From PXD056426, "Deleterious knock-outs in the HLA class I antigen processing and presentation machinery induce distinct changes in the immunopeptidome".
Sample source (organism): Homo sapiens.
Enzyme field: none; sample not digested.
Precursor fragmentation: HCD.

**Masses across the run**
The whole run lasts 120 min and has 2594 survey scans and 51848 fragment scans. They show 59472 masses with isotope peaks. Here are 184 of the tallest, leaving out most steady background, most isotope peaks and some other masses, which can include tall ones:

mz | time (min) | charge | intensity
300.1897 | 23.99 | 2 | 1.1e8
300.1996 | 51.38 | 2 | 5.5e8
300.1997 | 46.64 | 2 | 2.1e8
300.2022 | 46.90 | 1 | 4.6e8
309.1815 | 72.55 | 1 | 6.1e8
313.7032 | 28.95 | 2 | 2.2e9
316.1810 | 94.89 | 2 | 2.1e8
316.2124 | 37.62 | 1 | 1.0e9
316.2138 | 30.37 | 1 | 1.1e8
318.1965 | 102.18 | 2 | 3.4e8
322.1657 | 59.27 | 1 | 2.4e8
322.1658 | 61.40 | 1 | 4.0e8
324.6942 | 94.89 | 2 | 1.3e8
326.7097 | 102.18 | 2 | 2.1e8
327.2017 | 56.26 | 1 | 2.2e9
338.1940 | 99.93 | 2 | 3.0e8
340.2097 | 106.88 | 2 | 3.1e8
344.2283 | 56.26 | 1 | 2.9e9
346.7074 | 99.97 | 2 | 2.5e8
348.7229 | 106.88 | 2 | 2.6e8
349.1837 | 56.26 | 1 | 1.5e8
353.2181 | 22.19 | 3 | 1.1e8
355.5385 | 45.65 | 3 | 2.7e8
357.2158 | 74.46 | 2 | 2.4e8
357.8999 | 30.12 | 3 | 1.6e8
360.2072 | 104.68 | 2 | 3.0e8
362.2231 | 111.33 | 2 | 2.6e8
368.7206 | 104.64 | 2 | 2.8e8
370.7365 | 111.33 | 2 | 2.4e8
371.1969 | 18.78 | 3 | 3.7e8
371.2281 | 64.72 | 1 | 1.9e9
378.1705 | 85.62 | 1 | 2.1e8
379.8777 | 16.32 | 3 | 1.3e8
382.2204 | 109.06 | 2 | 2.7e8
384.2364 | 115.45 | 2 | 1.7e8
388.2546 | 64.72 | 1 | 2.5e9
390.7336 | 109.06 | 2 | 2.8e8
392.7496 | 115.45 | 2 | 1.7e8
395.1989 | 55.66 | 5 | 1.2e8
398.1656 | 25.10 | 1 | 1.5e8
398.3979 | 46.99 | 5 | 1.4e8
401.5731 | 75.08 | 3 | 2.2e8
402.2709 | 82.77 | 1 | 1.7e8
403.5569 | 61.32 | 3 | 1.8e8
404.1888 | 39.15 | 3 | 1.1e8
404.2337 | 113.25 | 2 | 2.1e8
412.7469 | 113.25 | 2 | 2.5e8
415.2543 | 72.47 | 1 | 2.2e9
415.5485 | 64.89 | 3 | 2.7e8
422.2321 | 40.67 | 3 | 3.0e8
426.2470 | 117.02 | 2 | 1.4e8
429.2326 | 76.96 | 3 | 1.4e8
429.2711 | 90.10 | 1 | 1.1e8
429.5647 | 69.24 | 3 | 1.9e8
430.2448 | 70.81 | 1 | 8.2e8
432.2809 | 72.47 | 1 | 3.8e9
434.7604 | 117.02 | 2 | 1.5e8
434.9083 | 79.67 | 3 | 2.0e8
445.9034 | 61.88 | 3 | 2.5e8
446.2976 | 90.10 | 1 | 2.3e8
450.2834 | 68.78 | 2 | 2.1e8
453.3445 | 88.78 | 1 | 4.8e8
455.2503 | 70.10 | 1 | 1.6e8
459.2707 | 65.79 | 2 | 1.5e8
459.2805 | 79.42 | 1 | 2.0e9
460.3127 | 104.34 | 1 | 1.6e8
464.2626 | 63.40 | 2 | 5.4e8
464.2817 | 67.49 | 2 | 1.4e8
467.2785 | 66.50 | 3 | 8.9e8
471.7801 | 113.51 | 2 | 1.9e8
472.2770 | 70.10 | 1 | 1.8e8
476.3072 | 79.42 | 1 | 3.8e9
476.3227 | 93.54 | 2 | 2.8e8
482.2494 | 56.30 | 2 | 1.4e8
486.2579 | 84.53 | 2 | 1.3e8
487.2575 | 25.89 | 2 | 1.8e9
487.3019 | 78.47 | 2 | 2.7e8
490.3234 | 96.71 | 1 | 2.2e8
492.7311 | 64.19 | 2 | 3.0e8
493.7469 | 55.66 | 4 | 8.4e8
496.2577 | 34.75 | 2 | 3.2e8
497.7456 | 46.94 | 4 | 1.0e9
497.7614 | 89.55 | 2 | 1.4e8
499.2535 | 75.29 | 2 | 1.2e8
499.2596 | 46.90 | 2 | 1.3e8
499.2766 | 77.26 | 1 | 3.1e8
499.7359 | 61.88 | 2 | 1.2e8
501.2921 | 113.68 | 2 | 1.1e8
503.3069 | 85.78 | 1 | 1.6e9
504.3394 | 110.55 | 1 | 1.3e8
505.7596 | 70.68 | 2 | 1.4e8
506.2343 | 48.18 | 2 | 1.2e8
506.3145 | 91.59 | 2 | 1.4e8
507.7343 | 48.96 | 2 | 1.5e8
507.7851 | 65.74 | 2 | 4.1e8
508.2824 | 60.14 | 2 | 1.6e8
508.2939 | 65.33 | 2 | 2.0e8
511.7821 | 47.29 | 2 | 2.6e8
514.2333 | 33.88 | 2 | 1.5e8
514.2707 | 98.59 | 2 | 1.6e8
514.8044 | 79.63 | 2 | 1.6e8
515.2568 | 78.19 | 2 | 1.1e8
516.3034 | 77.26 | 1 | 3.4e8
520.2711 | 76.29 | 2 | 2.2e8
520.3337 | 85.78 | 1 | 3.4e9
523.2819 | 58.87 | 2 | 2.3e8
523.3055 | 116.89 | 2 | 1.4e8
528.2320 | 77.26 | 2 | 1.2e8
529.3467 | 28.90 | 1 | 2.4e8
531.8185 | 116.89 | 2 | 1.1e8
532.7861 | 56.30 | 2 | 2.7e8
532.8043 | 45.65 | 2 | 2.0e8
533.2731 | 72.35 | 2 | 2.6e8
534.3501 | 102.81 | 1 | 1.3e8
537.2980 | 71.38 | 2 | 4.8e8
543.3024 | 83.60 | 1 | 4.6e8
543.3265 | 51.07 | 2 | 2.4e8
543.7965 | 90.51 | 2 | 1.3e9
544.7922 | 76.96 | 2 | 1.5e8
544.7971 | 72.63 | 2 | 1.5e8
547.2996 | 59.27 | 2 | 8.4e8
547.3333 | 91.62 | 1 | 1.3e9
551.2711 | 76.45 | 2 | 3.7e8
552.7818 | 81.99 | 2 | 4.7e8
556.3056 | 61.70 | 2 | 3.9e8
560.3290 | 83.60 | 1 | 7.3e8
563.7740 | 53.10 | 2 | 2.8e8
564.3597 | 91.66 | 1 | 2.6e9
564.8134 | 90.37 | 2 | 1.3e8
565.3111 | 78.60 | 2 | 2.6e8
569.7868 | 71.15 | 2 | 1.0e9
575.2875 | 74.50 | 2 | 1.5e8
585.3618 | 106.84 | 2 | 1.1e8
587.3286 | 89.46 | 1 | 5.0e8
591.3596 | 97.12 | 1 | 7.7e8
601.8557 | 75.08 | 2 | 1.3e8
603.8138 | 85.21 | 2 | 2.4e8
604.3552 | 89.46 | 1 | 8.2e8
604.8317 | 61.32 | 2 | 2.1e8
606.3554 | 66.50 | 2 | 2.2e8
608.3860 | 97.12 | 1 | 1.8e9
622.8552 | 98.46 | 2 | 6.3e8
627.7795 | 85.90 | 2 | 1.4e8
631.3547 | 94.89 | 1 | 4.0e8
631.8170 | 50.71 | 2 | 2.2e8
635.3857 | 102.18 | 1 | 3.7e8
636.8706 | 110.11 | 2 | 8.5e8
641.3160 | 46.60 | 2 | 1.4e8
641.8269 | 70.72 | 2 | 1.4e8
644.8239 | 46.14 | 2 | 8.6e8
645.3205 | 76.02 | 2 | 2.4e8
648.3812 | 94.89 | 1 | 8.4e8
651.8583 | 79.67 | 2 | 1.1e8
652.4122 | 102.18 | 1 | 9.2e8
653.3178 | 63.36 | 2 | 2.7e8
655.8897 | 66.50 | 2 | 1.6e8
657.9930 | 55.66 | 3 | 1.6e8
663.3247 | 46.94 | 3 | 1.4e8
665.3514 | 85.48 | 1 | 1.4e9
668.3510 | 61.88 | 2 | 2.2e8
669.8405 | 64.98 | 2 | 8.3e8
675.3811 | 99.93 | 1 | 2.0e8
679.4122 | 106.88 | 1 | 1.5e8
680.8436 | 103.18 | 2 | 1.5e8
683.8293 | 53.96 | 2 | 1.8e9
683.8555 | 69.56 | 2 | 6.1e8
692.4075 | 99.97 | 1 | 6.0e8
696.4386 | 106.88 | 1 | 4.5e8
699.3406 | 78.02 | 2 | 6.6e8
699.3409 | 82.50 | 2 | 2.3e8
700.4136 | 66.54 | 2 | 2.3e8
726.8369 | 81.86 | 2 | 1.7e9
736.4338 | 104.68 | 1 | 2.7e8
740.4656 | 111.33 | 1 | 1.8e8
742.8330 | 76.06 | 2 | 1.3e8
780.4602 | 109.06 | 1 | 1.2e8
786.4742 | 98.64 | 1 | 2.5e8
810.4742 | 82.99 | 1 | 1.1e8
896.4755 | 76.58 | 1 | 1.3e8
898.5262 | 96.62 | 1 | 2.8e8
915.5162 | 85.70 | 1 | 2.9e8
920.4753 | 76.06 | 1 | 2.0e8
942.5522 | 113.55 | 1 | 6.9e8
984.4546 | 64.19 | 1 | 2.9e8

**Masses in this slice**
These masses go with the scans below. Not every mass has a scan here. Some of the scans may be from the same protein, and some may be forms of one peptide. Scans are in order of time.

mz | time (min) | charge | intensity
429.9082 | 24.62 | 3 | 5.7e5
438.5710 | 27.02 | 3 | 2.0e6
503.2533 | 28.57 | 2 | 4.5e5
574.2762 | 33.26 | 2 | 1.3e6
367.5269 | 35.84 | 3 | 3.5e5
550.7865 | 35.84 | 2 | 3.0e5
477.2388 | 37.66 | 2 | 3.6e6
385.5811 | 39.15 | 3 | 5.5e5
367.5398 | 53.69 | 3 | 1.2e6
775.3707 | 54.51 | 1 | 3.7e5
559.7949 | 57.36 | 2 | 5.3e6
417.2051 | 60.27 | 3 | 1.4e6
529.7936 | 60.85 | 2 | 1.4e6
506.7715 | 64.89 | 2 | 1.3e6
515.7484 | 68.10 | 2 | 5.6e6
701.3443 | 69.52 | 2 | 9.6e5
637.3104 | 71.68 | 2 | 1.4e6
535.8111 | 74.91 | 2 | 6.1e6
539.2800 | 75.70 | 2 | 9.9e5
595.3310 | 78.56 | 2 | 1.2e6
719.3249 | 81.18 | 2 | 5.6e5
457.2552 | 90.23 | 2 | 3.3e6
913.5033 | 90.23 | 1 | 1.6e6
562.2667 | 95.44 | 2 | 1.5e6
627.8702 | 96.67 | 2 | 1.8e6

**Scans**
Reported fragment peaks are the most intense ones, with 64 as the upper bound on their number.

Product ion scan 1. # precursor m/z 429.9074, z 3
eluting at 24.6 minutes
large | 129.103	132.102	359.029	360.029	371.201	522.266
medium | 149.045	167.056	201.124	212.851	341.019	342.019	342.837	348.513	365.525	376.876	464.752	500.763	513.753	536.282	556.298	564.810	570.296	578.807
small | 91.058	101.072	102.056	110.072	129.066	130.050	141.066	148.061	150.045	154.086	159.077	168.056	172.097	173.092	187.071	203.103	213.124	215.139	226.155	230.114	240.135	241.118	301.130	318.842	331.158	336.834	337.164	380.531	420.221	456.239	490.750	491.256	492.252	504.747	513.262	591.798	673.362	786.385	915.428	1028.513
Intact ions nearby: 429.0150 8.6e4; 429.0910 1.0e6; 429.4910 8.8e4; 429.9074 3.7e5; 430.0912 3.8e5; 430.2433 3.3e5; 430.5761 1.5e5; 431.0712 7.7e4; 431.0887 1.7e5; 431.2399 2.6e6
Fragment matches:
imm Q	101.072
imm E	102.056
y1	132.102
b3++	173.092
b2-H2O	240.135
b2-NH3	241.118
b8-NH3++	456.239
b8++	464.752
b9-H2O++	513.262
b9-NH3++	513.753
b9++	522.266
b10-NH3++	570.296
b10++	578.807
Best candidate: KESRNKGQDLL (probable, 90%)

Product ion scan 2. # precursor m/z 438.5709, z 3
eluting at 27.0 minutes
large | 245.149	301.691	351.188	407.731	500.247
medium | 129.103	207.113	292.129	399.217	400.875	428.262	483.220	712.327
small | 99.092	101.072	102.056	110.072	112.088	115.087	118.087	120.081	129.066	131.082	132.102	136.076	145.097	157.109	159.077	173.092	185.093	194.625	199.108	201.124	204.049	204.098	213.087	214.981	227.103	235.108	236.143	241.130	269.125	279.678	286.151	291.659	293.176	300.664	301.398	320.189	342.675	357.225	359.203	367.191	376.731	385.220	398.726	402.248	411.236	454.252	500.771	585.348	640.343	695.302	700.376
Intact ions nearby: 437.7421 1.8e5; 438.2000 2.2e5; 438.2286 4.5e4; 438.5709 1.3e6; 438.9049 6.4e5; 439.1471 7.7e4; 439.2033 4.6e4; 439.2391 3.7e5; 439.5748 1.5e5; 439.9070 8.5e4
Fragment matches:
imm E	102.056
imm R-NH3	112.088
y1	132.102
DP-CO internal	185.093
DP internal	213.087
b2-NH3	269.125
b2	286.151
y5-NH3++	293.176
y5++	301.691
a3	357.225
y6++	359.203
b3	385.220
y7-H2O++	398.726
y7-NH3++	399.217
y7++	407.731
b4-NH3	483.220
b4	500.247
y5-NH3	585.348
b6-NH3	695.302
y6-NH3	700.376
b6	712.327
Best candidate: REVDPDGRRTL (secure, 99%)

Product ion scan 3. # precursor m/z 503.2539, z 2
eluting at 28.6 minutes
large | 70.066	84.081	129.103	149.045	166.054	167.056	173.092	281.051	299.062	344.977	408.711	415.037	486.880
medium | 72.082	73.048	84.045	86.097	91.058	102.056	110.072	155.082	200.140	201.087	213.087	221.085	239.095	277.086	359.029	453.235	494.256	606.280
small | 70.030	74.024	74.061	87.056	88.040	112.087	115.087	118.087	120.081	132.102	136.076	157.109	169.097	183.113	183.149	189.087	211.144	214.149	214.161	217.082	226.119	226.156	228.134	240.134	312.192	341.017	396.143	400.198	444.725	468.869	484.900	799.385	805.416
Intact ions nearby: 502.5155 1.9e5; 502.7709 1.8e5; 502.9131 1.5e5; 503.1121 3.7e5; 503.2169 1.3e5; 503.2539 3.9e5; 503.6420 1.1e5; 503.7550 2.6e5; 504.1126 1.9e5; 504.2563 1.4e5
Fragment matches:
imm P	70.066
imm T	74.061
imm E-H2O	84.045
imm K-NH3	84.081
imm L/I	86.097
imm E	102.056
y1	166.054
a2	173.092
b2	201.087
b5-H2O++	240.134
y2-H2O	277.086
y3	396.143
y5	606.280
y7	805.416
Best candidate: AEAKPITEM[+15.9949] (probable, 95%)

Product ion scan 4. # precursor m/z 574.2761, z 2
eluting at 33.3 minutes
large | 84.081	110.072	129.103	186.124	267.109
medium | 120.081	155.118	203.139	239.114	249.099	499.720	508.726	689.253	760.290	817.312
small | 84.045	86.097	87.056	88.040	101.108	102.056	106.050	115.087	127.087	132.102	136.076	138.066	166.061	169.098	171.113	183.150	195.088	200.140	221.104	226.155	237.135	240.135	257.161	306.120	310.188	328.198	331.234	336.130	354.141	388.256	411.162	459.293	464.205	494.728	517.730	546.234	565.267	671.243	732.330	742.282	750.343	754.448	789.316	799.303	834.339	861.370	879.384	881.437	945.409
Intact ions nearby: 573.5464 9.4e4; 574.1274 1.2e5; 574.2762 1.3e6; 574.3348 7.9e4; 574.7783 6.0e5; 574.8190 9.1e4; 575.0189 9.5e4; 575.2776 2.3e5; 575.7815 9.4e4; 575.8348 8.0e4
Fragment matches:
imm E-H2O	84.045
imm K-NH3	84.081
imm L/I	86.097
imm D	88.040
imm K	101.108
imm E	102.056
imm H	110.072
y1	132.102
imm Y	136.076
GK internal	186.124
KA internal	200.140
y2	203.139
a2	239.114
b2-H2O	249.099
AGK internal	257.161
b2	267.109
AGKA internal	328.198
y3	331.234
b3-H2O	336.130
b3	354.141
y4	388.256
b4	411.162
y5	459.293
b9-H2O++	464.205
b10-H2O++	499.720
b10++	508.726
parent-H2O++	565.267
b6-H2O	671.243
b6	689.253
b7-H2O	742.282
b7	760.290
a8	789.316
b8-H2O	799.303
b8	817.312
y9	881.437
b9	945.409
Best candidate: HESGYDAGKAL (secure, 99%)

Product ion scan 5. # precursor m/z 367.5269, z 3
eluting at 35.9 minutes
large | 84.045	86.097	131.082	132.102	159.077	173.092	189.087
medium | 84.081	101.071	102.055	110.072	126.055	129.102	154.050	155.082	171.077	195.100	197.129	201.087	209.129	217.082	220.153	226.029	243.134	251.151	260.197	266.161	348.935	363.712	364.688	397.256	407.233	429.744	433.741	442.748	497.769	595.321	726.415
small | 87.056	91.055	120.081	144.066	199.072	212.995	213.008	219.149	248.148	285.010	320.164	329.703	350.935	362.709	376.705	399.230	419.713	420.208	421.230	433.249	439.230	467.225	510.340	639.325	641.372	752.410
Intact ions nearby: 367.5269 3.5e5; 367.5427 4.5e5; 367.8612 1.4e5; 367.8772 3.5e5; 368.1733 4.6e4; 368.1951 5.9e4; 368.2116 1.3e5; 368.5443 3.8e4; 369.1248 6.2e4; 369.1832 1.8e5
Fragment matches:
imm E-H2O	84.045
imm K-NH3	84.081
imm L/I	86.097
imm E	102.055
imm H	110.072
y1	132.102
a2	189.087
b2-H2O	199.072
b2	217.082
y2	260.197
y6++	363.712
y3	397.256
y7++	399.230
y8-H2O++	433.741
y8++	442.748
SELH internal	467.225
y4	510.340
y6	726.415
Best candidate: SESASELHKL (secure, 99%)

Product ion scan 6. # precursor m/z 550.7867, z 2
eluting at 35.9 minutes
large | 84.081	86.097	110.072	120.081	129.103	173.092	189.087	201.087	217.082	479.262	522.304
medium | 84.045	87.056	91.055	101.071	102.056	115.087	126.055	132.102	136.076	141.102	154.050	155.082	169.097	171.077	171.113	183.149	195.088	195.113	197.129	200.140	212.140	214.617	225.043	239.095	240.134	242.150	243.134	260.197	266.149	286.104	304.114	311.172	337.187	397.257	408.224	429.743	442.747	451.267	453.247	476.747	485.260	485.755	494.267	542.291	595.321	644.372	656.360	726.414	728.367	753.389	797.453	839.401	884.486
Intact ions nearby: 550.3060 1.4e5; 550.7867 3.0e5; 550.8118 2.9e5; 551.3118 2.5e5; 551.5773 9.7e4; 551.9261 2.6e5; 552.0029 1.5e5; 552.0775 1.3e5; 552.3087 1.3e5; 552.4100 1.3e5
The same neutral mass as scan 5, in a different charge state and at about the same time. Shared peaks include scan 5's b2, y1, y2, y3, y6 and y8++.
Fragment matches:
imm E-H2O	84.045
imm K-NH3	84.081
imm L/I	86.097
imm E	102.056
imm H	110.072
y1	132.102
a2	189.087
b2	217.082
y2	260.197
b3-H2O	286.104
b3	304.114
y3	397.257
y8++	442.747
y6	726.414
y7	797.453
y8	884.486
Best candidate: SESASELHKL (secure, 99%)

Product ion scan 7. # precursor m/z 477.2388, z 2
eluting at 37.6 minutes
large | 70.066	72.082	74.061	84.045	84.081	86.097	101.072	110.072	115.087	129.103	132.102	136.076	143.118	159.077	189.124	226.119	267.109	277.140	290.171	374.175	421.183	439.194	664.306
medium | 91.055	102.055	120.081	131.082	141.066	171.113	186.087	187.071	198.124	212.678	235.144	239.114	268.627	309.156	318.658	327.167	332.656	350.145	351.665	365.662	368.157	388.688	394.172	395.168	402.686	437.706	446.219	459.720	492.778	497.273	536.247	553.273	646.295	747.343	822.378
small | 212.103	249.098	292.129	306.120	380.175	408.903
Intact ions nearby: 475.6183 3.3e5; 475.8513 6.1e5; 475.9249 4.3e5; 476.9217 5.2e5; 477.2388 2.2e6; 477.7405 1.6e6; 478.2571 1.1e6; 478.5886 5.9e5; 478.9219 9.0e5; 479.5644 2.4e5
Fragment matches:
imm P	70.066
imm T	74.061
imm E-H2O	84.045
imm L/I	86.097
imm Q	101.072
imm E	102.055
imm H	110.072
TG-CO internal	131.082
y1	132.102
TG-H2O internal	141.066
TG internal	159.077
y2-H2O	171.113
y2	189.124
PQ-CO internal	198.124
PQ internal	226.119
a2	239.114
b2-H2O	249.098
b2	267.109
b5++	268.627
y3	290.171
PQT-H2O internal	309.156
PQT internal	327.167
b6++	332.656
b3-H2O	350.145
b3	368.157
b7-H2O++	374.175
b8-H2O++	402.686
b4-H2O	421.183
b4	439.194
y5-H2O	497.273
b5	536.247
b6-H2O	646.295
b6	664.306
b7-H2O	747.343
b8	822.378
Best candidate: HETAPQTGL (secure, 99%)

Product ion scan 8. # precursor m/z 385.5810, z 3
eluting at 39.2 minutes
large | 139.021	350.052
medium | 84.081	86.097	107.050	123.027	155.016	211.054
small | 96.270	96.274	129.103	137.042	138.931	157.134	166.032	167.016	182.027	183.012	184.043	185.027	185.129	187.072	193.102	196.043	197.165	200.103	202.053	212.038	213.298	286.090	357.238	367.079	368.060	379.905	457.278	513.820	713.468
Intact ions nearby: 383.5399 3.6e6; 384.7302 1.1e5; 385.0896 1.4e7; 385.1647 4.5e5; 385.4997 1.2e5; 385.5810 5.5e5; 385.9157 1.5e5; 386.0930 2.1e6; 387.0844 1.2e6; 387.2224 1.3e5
Fragment matches:
imm K-NH3	84.081
imm L/I	86.097
y6++	357.238
parent-NH3+++	379.905
y8++	457.278
y9++	513.820
y6	713.468
Best candidate: KLAEPLRKSL (probable, 90%)

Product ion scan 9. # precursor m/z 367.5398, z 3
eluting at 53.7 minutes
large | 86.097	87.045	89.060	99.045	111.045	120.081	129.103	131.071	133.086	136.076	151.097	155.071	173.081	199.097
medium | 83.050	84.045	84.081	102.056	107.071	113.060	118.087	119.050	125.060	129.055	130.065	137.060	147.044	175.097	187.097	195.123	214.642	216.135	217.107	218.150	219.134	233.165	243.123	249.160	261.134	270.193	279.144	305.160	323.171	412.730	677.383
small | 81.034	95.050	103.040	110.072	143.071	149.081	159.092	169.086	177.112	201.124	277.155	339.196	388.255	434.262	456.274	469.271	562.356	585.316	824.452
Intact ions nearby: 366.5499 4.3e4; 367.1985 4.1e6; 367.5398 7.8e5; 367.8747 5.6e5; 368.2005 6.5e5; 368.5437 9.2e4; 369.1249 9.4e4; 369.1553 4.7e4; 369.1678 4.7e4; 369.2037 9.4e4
Fragment matches:
imm K-NH3	84.081
imm L/I	86.097
y1	118.087
imm F	120.081
imm Y	136.076
y2-H2O	201.124
y2	219.134
a2	249.160
b2	277.155
y6++	339.196
y7++	412.730
y4	434.262
y8++	469.271
y5	562.356
y6	677.383
y7	824.452
Best candidate: YLFDKSKTV (secure, 99%)

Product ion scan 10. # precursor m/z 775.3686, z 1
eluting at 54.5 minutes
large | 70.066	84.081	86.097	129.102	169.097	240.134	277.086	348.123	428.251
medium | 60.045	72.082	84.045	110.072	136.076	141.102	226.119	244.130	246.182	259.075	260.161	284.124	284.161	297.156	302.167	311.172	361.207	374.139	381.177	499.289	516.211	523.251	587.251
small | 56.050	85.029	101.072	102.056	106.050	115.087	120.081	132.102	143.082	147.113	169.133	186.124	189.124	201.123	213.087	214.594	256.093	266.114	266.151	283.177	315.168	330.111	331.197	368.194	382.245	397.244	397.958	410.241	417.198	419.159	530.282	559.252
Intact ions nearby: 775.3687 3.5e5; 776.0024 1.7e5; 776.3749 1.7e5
Fragment matches:
imm P	70.066
imm E-H2O	84.045
imm L/I	86.097
imm E	102.056
AA-CO internal	115.087
y1	132.102
AP-CO internal	141.102
AA internal	143.082
AP internal	169.097
y2	189.124
b2-CH4SO	213.087
APA internal	240.134
y3	260.161
b2	277.086
b3-CH4SO	284.124
PAAG internal	297.156
APAA internal	311.172
y4	331.197
b3	348.123
b4-CH4SO	381.177
y5	428.251
y6	499.289
b5	516.211
b6-CH4SO	523.251
a6	559.252
b6	587.251
Best candidate: M[+15.9949]EAPAAGL (secure, 99%)

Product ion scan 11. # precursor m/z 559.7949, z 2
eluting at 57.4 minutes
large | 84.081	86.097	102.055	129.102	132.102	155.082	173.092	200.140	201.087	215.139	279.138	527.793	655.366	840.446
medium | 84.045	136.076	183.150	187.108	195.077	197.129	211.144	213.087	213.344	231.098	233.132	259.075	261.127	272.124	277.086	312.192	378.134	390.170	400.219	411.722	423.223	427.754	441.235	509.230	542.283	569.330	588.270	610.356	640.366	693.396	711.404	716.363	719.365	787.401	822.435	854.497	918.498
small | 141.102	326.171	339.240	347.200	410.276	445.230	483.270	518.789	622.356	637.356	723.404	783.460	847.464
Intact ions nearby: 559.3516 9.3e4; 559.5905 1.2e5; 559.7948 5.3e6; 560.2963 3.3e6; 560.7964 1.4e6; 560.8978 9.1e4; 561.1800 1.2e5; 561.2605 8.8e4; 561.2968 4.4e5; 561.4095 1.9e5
Against scan 3, this peptide measures about 113.08 Da heavier. Shared peaks include scan 3's b2. Shifted by that mass: that scan's y1 to 279.138 (y2 here), y3 to 509.230 (y4 here), y5 to 719.365 (y6 here), y7 to 918.498 (y8 here).
Fragment matches:
imm E-H2O	84.045
imm K-NH3	84.081
imm L/I	86.097
imm E	102.055
y1	132.102
a2	173.092
PI-CO internal	183.150
AK internal	200.140
b2	201.087
PI internal	211.144
TE-H2O internal	213.087
y2-CH4SO	215.139
TE internal	231.098
EM[+15.9949]-H2O internal	259.075
y2-H2O	261.127
b3	272.124
EM[+15.9949] internal	277.086
y2	279.138
PIT internal	312.192
KPI internal	339.240
b7-H2O++	347.200
TEM[+15.9949] internal	378.134
y3-H2O	390.170
b4	400.219
AKPI internal	410.276
b8-H2O++	411.722
PITE internal	441.235
y4-CH4SO	445.230
y4	509.230
parent-CH4SO++	527.793
PITEM[+15.9949] internal	588.270
b6	610.356
y6-CH4SO	655.366
b7-H2O	693.396
b7	711.404
y6	719.365
y7-CH4SO	783.460
b8-H2O	822.435
b8	840.446
y7	847.464
y8-CH4SO	854.497
y8	918.498
Best candidate: AEAKPITEM[+15.9949]L (secure, 99%)

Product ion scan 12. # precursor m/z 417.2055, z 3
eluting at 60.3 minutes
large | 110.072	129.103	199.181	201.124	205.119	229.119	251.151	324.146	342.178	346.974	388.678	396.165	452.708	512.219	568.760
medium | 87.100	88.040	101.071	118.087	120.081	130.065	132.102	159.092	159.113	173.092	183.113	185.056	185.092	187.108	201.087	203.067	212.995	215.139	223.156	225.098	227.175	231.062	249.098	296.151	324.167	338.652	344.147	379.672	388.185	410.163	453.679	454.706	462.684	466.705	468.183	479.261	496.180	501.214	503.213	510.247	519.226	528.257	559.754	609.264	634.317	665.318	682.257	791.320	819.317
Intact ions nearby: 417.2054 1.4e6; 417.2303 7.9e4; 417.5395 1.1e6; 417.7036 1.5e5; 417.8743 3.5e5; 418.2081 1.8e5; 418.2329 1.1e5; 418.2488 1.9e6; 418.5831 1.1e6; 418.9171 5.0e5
Fragment matches:
imm D	88.040
imm Q	101.071
imm H	110.072
y1	118.087
imm W	159.092
y2-H2O	187.108
a2	199.181
LD-CO internal	201.124
DD-CO internal	203.067
y2	205.119
HS internal	225.098
b2	227.175
LD internal	229.119
DD internal	231.062
HW-CO internal	296.151
HW internal	324.146
y3-H2O	324.167
y3	342.178
LDD internal	344.147
y6-H2O++	388.185
y6-NH3++	388.678
y7++	454.706
DDQH internal	496.180
y8-H2O++	503.213
y4-H2O	510.247
y8++	512.219
y4	528.257
y9-H2O++	559.754
y9++	568.760
y5	665.318
Best candidate: LLDDQHWHSV (secure, 99%)

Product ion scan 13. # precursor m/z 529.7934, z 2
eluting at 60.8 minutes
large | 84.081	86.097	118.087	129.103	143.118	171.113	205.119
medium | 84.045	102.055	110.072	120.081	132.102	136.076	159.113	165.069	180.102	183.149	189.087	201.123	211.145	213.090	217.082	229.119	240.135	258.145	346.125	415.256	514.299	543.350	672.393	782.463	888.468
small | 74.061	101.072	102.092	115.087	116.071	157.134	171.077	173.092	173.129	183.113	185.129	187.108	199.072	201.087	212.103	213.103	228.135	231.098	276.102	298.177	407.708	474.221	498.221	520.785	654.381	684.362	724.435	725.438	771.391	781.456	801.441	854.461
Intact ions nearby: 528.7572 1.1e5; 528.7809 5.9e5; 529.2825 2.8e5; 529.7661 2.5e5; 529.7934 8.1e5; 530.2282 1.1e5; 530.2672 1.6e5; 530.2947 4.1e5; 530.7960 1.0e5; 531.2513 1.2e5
Fragment matches:
imm E-H2O	84.045
imm K-NH3	84.081
imm L/I	86.097
imm E	102.055
y1	118.087
a2	143.118
b2	171.113
LS-CO internal	173.129
LS-H2O internal	183.113
PL-CO internal	183.149
y2-H2O	187.108
SE-CO internal	189.087
SE-H2O internal	199.072
LS internal	201.123
y2	205.119
PL internal	211.145
SE internal	217.082
b3-H2O	240.135
b3	258.145
PLS internal	298.177
SEE internal	346.125
y4	415.256
SEEK internal	474.221
b5-H2O	498.221
parent-H2O++	520.785
y5	543.350
y6-H2O	654.381
y6	672.393
y7	801.441
b8	854.461
y8	888.468
Best candidate: GLSEEKPLSV (secure, 99%)

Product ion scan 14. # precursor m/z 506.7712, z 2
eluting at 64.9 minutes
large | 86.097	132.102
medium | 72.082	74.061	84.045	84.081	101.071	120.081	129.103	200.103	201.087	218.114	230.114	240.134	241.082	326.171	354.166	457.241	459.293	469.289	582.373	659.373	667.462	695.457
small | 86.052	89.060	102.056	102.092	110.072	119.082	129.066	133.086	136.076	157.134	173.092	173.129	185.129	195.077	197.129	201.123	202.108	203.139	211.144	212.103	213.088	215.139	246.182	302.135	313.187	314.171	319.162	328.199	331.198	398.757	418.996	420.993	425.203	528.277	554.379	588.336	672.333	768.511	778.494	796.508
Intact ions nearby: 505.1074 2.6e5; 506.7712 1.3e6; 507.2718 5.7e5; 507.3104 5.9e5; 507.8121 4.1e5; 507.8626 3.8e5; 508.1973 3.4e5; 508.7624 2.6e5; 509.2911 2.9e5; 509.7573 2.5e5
Fragment matches:
a1	84.045
imm K-NH3	84.081
imm L/I	86.097
imm Q	101.071
imm E	102.056
y1	132.102
AE-CO internal	173.092
y2-H2O	185.129
QA internal	200.103
AE internal	201.087
y2	203.139
a2	213.088
b2	241.082
y3-H2O	313.187
y3-NH3	314.171
a3	326.171
KQA internal	328.199
y3	331.198
b3	354.166
b4	425.203
AEKQ internal	457.241
y4	459.293
y5	588.336
y6	659.373
Best candidate: [-17.0265]-QEIAEKQAL (secure, 99%)

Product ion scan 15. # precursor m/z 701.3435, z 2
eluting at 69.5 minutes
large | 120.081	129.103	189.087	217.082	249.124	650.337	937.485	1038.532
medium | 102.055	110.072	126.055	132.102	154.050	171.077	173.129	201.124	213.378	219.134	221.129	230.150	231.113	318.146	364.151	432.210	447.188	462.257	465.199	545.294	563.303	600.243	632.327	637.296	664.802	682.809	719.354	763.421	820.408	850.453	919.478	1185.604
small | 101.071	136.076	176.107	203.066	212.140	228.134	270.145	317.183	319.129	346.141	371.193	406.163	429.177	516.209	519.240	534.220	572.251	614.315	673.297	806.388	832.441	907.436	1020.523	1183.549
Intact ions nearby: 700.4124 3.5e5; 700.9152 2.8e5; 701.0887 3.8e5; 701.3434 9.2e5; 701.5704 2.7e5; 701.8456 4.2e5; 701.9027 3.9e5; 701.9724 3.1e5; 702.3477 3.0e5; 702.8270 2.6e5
Fragment matches:
imm E	102.055
imm F	120.081
y1	132.102
a2	189.087
y2-H2O	201.124
DS internal	203.066
TK-H2O internal	212.140
b2	217.082
y2	219.134
FT-CO internal	221.129
TK internal	230.150
FT-H2O internal	231.113
FT internal	249.124
STK internal	317.183
b3-H2O	346.141
b3	364.151
STKD internal	432.210
b4-H2O	447.188
y4	462.257
b4	465.199
b5-H2O	534.220
y5-H2O	545.294
y5	563.303
y6-H2O	632.327
y6	650.337
y7	763.421
y8-H2O	832.441
y8	850.453
y9-H2O	919.478
y9	937.485
y10-H2O	1020.523
y10	1038.532
b11	1183.549
y11	1185.604
Best candidate: SEFTSSLSTKDSL (secure, 99%)

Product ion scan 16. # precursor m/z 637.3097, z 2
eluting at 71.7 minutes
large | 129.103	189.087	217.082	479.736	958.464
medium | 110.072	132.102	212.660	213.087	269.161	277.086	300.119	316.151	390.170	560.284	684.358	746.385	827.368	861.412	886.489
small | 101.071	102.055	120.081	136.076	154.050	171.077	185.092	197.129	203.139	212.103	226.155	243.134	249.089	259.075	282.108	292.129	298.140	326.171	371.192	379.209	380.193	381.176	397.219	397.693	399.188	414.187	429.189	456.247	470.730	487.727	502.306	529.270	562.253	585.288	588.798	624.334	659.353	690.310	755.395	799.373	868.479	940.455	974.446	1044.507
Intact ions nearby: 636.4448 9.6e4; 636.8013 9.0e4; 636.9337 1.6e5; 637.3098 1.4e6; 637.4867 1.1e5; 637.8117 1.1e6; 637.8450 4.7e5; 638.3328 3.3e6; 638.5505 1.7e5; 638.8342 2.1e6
Fragment matches:
imm Q	101.071
imm E	102.055
imm H	110.072
y1	132.102
imm Y	136.076
PD-CO internal	185.092
a2	189.087
VP internal	197.129
PD internal	213.087
b2	217.082
y2	269.161
PDS-H2O internal	282.108
YQ internal	292.129
b3-H2O	298.140
PDS internal	300.119
b3	316.151
EVP internal	326.171
y3-H2O	379.209
y3-NH3	380.193
y3	397.219
VPDS internal	399.188
YQH internal	429.189
y8-H2O++	470.730
y8++	479.736
y9++	529.270
y4	560.284
PDSVY internal	562.253
y5	659.353
PDSVYQ internal	690.310
y6	746.385
y7	861.412
y8-H2O	940.455
y8	958.464
Best candidate: SEVPDSVYQHL (secure, 99%)

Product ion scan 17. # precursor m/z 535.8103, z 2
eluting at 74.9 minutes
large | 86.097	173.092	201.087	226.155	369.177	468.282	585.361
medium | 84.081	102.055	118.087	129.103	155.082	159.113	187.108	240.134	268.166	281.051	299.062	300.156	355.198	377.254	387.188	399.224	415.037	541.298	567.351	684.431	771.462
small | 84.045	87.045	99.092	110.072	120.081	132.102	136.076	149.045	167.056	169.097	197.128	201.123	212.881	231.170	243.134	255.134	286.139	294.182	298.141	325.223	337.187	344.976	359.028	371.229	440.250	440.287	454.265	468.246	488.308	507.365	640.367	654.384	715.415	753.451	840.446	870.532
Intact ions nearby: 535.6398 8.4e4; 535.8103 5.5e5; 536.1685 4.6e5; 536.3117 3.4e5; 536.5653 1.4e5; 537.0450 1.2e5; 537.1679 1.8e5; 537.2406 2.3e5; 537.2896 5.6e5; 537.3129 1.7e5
Fragment matches:
imm E-H2O	84.045
imm K-NH3	84.081
imm L/I	86.097
imm E	102.055
y1	118.087
VS-CO internal	159.113
VS-H2O internal	169.097
a2	173.092
VS internal	187.108
VP internal	197.128
b2	201.087
PK internal	226.155
y2	231.170
EL internal	243.134
b3	300.156
VPK internal	325.223
PKE-H2O internal	337.187
PKE internal	355.198
b4-H2O	369.177
KEL internal	371.229
b4	387.188
VPKE internal	454.265
b5-H2O	468.246
PKEL internal	468.282
y4	488.308
y5-H2O	567.351
y5	585.361
y6	684.431
y7-H2O	753.451
y7	771.462
b8	840.446
y8	870.532
Best candidate: AEVSVPKELV (secure, 99%)

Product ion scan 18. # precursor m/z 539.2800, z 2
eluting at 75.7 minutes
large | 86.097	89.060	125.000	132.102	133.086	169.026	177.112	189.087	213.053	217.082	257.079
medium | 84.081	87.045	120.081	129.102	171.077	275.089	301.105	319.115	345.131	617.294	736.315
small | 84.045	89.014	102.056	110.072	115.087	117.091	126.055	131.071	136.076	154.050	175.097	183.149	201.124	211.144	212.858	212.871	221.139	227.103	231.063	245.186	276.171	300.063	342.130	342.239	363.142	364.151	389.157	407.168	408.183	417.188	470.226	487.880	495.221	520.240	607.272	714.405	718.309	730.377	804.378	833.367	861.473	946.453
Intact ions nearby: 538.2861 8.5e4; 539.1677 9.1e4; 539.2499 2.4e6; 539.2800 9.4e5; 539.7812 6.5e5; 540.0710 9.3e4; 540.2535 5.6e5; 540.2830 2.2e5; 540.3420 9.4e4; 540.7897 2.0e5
Fragment matches:
imm E-H2O	84.045
imm K-NH3	84.081
imm L/I	86.097
imm E	102.056
imm F	120.081
y1	132.102
a2	189.087
b2	217.082
y2	245.186
DEP internal	342.130
y3	342.239
b3	364.151
b7-H2O++	408.183
b7++	417.188
KDEP internal	470.226
EFKD internal	520.240
b5	607.272
y6	714.405
b6-H2O	718.309
b6	736.315
b7	833.367
y7	861.473
b8	946.453
Best candidate: SEFKDEPLL (secure, 99%)

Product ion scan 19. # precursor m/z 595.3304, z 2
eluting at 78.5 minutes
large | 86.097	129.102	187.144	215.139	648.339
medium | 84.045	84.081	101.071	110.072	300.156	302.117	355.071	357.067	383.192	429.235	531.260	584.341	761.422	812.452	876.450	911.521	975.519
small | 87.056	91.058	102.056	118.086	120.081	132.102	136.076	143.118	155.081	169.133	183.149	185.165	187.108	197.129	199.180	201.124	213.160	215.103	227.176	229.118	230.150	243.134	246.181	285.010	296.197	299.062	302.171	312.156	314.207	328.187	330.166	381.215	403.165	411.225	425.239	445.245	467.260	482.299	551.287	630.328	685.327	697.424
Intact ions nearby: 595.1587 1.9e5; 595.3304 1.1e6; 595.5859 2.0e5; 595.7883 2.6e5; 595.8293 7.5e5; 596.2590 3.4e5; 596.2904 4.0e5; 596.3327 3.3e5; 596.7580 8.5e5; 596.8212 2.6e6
Fragment matches:
imm K-NH3	84.081
imm L/I	86.097
y1	118.086
PG internal	155.081
LV-CO internal	185.165
VD-CO internal	187.108
a2	187.144
b2-H2O	197.129
DL-CO internal	201.124
LV internal	213.160
VD internal	215.103
b2	215.139
DL internal	229.118
TK internal	230.150
y2	246.181
b3-H2O	296.197
PGM[+15.9949] internal	302.117
b3	314.207
LVD internal	328.187
y7++	381.215
DLPG internal	383.192
PGM[+15.9949]T internal	403.165
b4-H2O	411.225
VDLP internal	425.239
b4	429.235
PGM[+15.9949]TK internal	531.260
y5	551.287
y6-CH4SO	584.341
y6-H2O	630.328
y6	648.339
y7-CH4SO	697.424
y7	761.422
y8-CH4SO	812.452
y8	876.450
y9-CH4SO	911.521
y9	975.519
Best candidate: TLVDLPGM[+15.9949]TKV (secure, 99%)

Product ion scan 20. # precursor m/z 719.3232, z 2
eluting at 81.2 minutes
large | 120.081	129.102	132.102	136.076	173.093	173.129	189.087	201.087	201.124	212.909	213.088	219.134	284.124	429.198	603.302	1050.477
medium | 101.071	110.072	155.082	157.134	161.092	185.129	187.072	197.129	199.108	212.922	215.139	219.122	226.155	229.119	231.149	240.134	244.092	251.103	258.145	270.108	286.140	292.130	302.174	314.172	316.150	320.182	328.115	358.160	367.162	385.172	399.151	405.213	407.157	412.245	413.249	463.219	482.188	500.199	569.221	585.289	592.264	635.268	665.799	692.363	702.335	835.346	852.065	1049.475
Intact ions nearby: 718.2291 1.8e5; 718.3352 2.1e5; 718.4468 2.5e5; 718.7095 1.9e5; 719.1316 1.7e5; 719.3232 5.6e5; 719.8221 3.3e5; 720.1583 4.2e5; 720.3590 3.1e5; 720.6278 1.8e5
Fragment matches:
imm Q	101.071
y1	132.102
imm Y	136.076
a2	173.093
b2	201.087
y2-H2O	201.124
y2	219.134
PDA internal	284.124
y3-H2O	302.174
b3	314.172
y3	320.182
DPD internal	328.115
ELD internal	358.160
PDAT internal	385.172
DPDA internal	399.151
DYQ internal	407.157
b4	429.198
y6-H2O	585.289
b5	592.264
y6	603.302
b7	835.346
Best candidate: AELDYQDPDATSL (secure, 99%)

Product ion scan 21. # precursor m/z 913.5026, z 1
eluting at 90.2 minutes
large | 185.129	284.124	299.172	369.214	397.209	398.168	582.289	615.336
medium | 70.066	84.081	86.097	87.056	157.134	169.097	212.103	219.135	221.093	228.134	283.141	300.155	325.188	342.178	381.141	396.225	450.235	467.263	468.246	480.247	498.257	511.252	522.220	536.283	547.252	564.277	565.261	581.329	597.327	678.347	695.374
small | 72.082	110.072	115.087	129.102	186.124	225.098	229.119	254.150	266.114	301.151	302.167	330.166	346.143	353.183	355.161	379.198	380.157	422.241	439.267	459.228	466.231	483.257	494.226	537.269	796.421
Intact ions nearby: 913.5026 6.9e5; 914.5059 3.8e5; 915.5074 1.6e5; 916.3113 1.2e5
Fragment matches:
imm P	70.066
imm V	72.082
imm L/I	86.097
imm N	87.056
a2	157.134
b2	185.129
y2	219.135
NPA internal	283.141
PAD internal	284.124
b3	299.172
ADI internal	300.155
LNP internal	325.188
DIT internal	330.166
b4-NH3	379.198
b4	396.225
PADI internal	397.209
NPAD internal	398.168
a5	439.267
b5-NH3	450.235
b5	467.263
PADIT internal	498.257
b6-H2O	564.277
b6-NH3	565.261
b6	582.289
y6-H2O	597.327
y6	615.336
b7-NH3	678.347
b7	695.374
b8	796.421
Best candidate: ALNPADITV (secure, 99%)

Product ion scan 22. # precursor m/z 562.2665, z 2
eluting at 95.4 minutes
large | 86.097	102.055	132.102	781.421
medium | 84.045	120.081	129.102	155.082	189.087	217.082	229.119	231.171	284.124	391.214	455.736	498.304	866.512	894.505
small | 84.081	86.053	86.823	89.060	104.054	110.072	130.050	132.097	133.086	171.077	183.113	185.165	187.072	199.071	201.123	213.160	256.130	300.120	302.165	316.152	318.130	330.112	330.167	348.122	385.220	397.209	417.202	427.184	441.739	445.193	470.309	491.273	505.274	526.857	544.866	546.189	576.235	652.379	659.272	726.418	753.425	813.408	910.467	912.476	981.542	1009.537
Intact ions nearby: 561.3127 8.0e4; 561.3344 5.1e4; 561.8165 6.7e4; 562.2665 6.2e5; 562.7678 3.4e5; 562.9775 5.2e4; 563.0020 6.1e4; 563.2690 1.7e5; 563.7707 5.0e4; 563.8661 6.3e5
Fragment matches:
imm E-H2O	84.045
imm L/I	86.097
imm E	102.055
imm M	104.054
y1	132.102
a2	189.087
b2-H2O	199.071
LD-CO internal	201.123
y2-H2O	213.160
b2	217.082
LD internal	229.119
y2	231.171
TSE-H2O internal	300.120
SEV internal	316.152
TSE internal	318.130
DMT-H2O internal	330.112
b3	330.167
DMT internal	348.122
a4	417.202
b4-H2O	427.184
b4	445.193
b5	576.235
b6-H2O	659.272
Best candidate: SELDMTSEVL (secure, 99%)

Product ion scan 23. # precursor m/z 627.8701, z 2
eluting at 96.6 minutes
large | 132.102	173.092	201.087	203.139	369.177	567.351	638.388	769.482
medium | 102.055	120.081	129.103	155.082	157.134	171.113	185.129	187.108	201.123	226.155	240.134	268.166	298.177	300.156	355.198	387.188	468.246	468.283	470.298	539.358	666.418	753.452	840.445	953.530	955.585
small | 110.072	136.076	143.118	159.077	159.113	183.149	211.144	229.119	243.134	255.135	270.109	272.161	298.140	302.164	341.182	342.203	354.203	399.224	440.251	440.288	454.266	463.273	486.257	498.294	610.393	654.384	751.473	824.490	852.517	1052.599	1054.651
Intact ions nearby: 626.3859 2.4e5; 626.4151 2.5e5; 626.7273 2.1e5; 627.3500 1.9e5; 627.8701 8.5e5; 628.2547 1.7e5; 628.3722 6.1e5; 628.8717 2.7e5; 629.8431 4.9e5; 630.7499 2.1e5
Relative to scan 17, the neutral mass is about 184.12 Da heavier. The peaks in common include scan 17's b2, b3, b4 and b8. Shifted by that mass: that scan's y5 to 769.482 (y7 here), y7 to 955.585 (y9 here), y8 to 1054.651 (y10 here).
Fragment matches:
imm E	102.055
y1	132.102
VA-CO internal	143.118
VS-CO internal	159.113
VA internal	171.113
a2	173.092
y2-H2O	185.129
VS internal	187.108
b2	201.087
EV-CO internal	201.123
y2	203.139
PK internal	226.155
EV internal	229.119
EL internal	243.134
a3	272.161
b3	300.156
ELV internal	342.203
PKE internal	355.198
b4-H2O	369.177
b4	387.188
VPKE internal	454.266
b5-H2O	468.246
PKEL internal	468.283
KELV internal	470.298
b5	486.257
PKELV internal	567.351
PKELVA internal	638.388
y7-H2O	751.473
y7	769.482
b8	840.445
b9	953.530
y9	955.585
b10	1052.599
y10	1054.651
Best candidate: AEVSVPKELVAL (secure, 99%)

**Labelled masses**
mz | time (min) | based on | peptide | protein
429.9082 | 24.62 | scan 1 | KESRNKGQDLL | CHD1L
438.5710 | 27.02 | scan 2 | REVDPDGRRTL | DNM1L
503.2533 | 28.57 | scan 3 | AEAKPITEM[+15.9949] | BTF3L4
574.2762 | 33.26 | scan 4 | HESGYDAGKAL | RERE
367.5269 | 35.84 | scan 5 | SESASELHKL | CHD1L
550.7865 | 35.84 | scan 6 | SESASELHKL | CHD1L
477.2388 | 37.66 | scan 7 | HETAPQTGL | TANGO6
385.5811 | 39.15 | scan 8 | KLAEPLRKSL | KNL1
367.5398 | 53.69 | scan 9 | YLFDKSKTV | CHUK
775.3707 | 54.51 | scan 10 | M[+15.9949]EAPAAGL | RPN1
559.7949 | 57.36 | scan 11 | AEAKPITEM[+15.9949]L | BTF3L4
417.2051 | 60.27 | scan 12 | LLDDQHWHSV | CNTNAP3B (or a close relative)
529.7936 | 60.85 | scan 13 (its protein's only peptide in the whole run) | GLSEEKPLSV | TMEM161A (rests on one peptide)
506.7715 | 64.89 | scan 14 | [-17.0265]-QEIAEKQAL | KNL1
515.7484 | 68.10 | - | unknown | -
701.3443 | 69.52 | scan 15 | SEFTSSLSTKDSL | PPP6R3
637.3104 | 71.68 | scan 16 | SEVPDSVYQHL | RERE
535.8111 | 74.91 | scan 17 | AEVSVPKELV | LTA4H
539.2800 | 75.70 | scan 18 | SEFKDEPLL | PREX2
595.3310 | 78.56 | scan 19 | TLVDLPGM[+15.9949]TKV | DNM1L (or a close relative)
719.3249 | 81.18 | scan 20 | AELDYQDPDATSL | CHD1L
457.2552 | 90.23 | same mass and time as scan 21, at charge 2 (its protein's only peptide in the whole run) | ALNPADITV | NELFCD (rests on one peptide)
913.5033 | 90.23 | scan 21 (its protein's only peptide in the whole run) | ALNPADITV | NELFCD (rests on one peptide)
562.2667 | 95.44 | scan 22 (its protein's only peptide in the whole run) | SELDMTSEVL | RAD1 (rests on one peptide)
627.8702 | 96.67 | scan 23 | AEVSVPKELVAL | LTA4H

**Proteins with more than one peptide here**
- Scans 1, 5, 6 and 20: 3 peptides of Chromodomain-helicase-DNA-binding protein 1-like (CHD1L, Q86WJ1). These scans cover residues 244-253, 705-717 and 788-798 of its 897 residues.
- Scans 2 and 19: 2 peptides of Dynamin-1-like protein (DNM1L, O00429). These scans cover residues 143-153 and 201-211 of its 736 residues. 1 of the peptides could also come from a close relative.
- Scans 3 and 11: 2 peptides of Transcription factor BTF3 homolog 4 (BTF3L4, Q96K17). These scans cover residues 89-98 of its 158 residues.
- Scans 4 and 16: 2 peptides of Arginine-glutamic acid dipeptide repeats protein (RERE, Q9P2R6). These scans cover residues 191-201 and 370-380 of its 1566 residues.
- Scans 8 and 14: 2 peptides of Outer kinetochore KNL1 complex subunit KNL1 (KNL1, Q8NG31). These scans cover residues 757-766 and 1235-1243 of its 2342 residues.
- Scans 17 and 23: 2 peptides of Leukotriene A-4 hydrolase (LTA4H, P09960). These scans cover residues 159-170 of its 611 residues.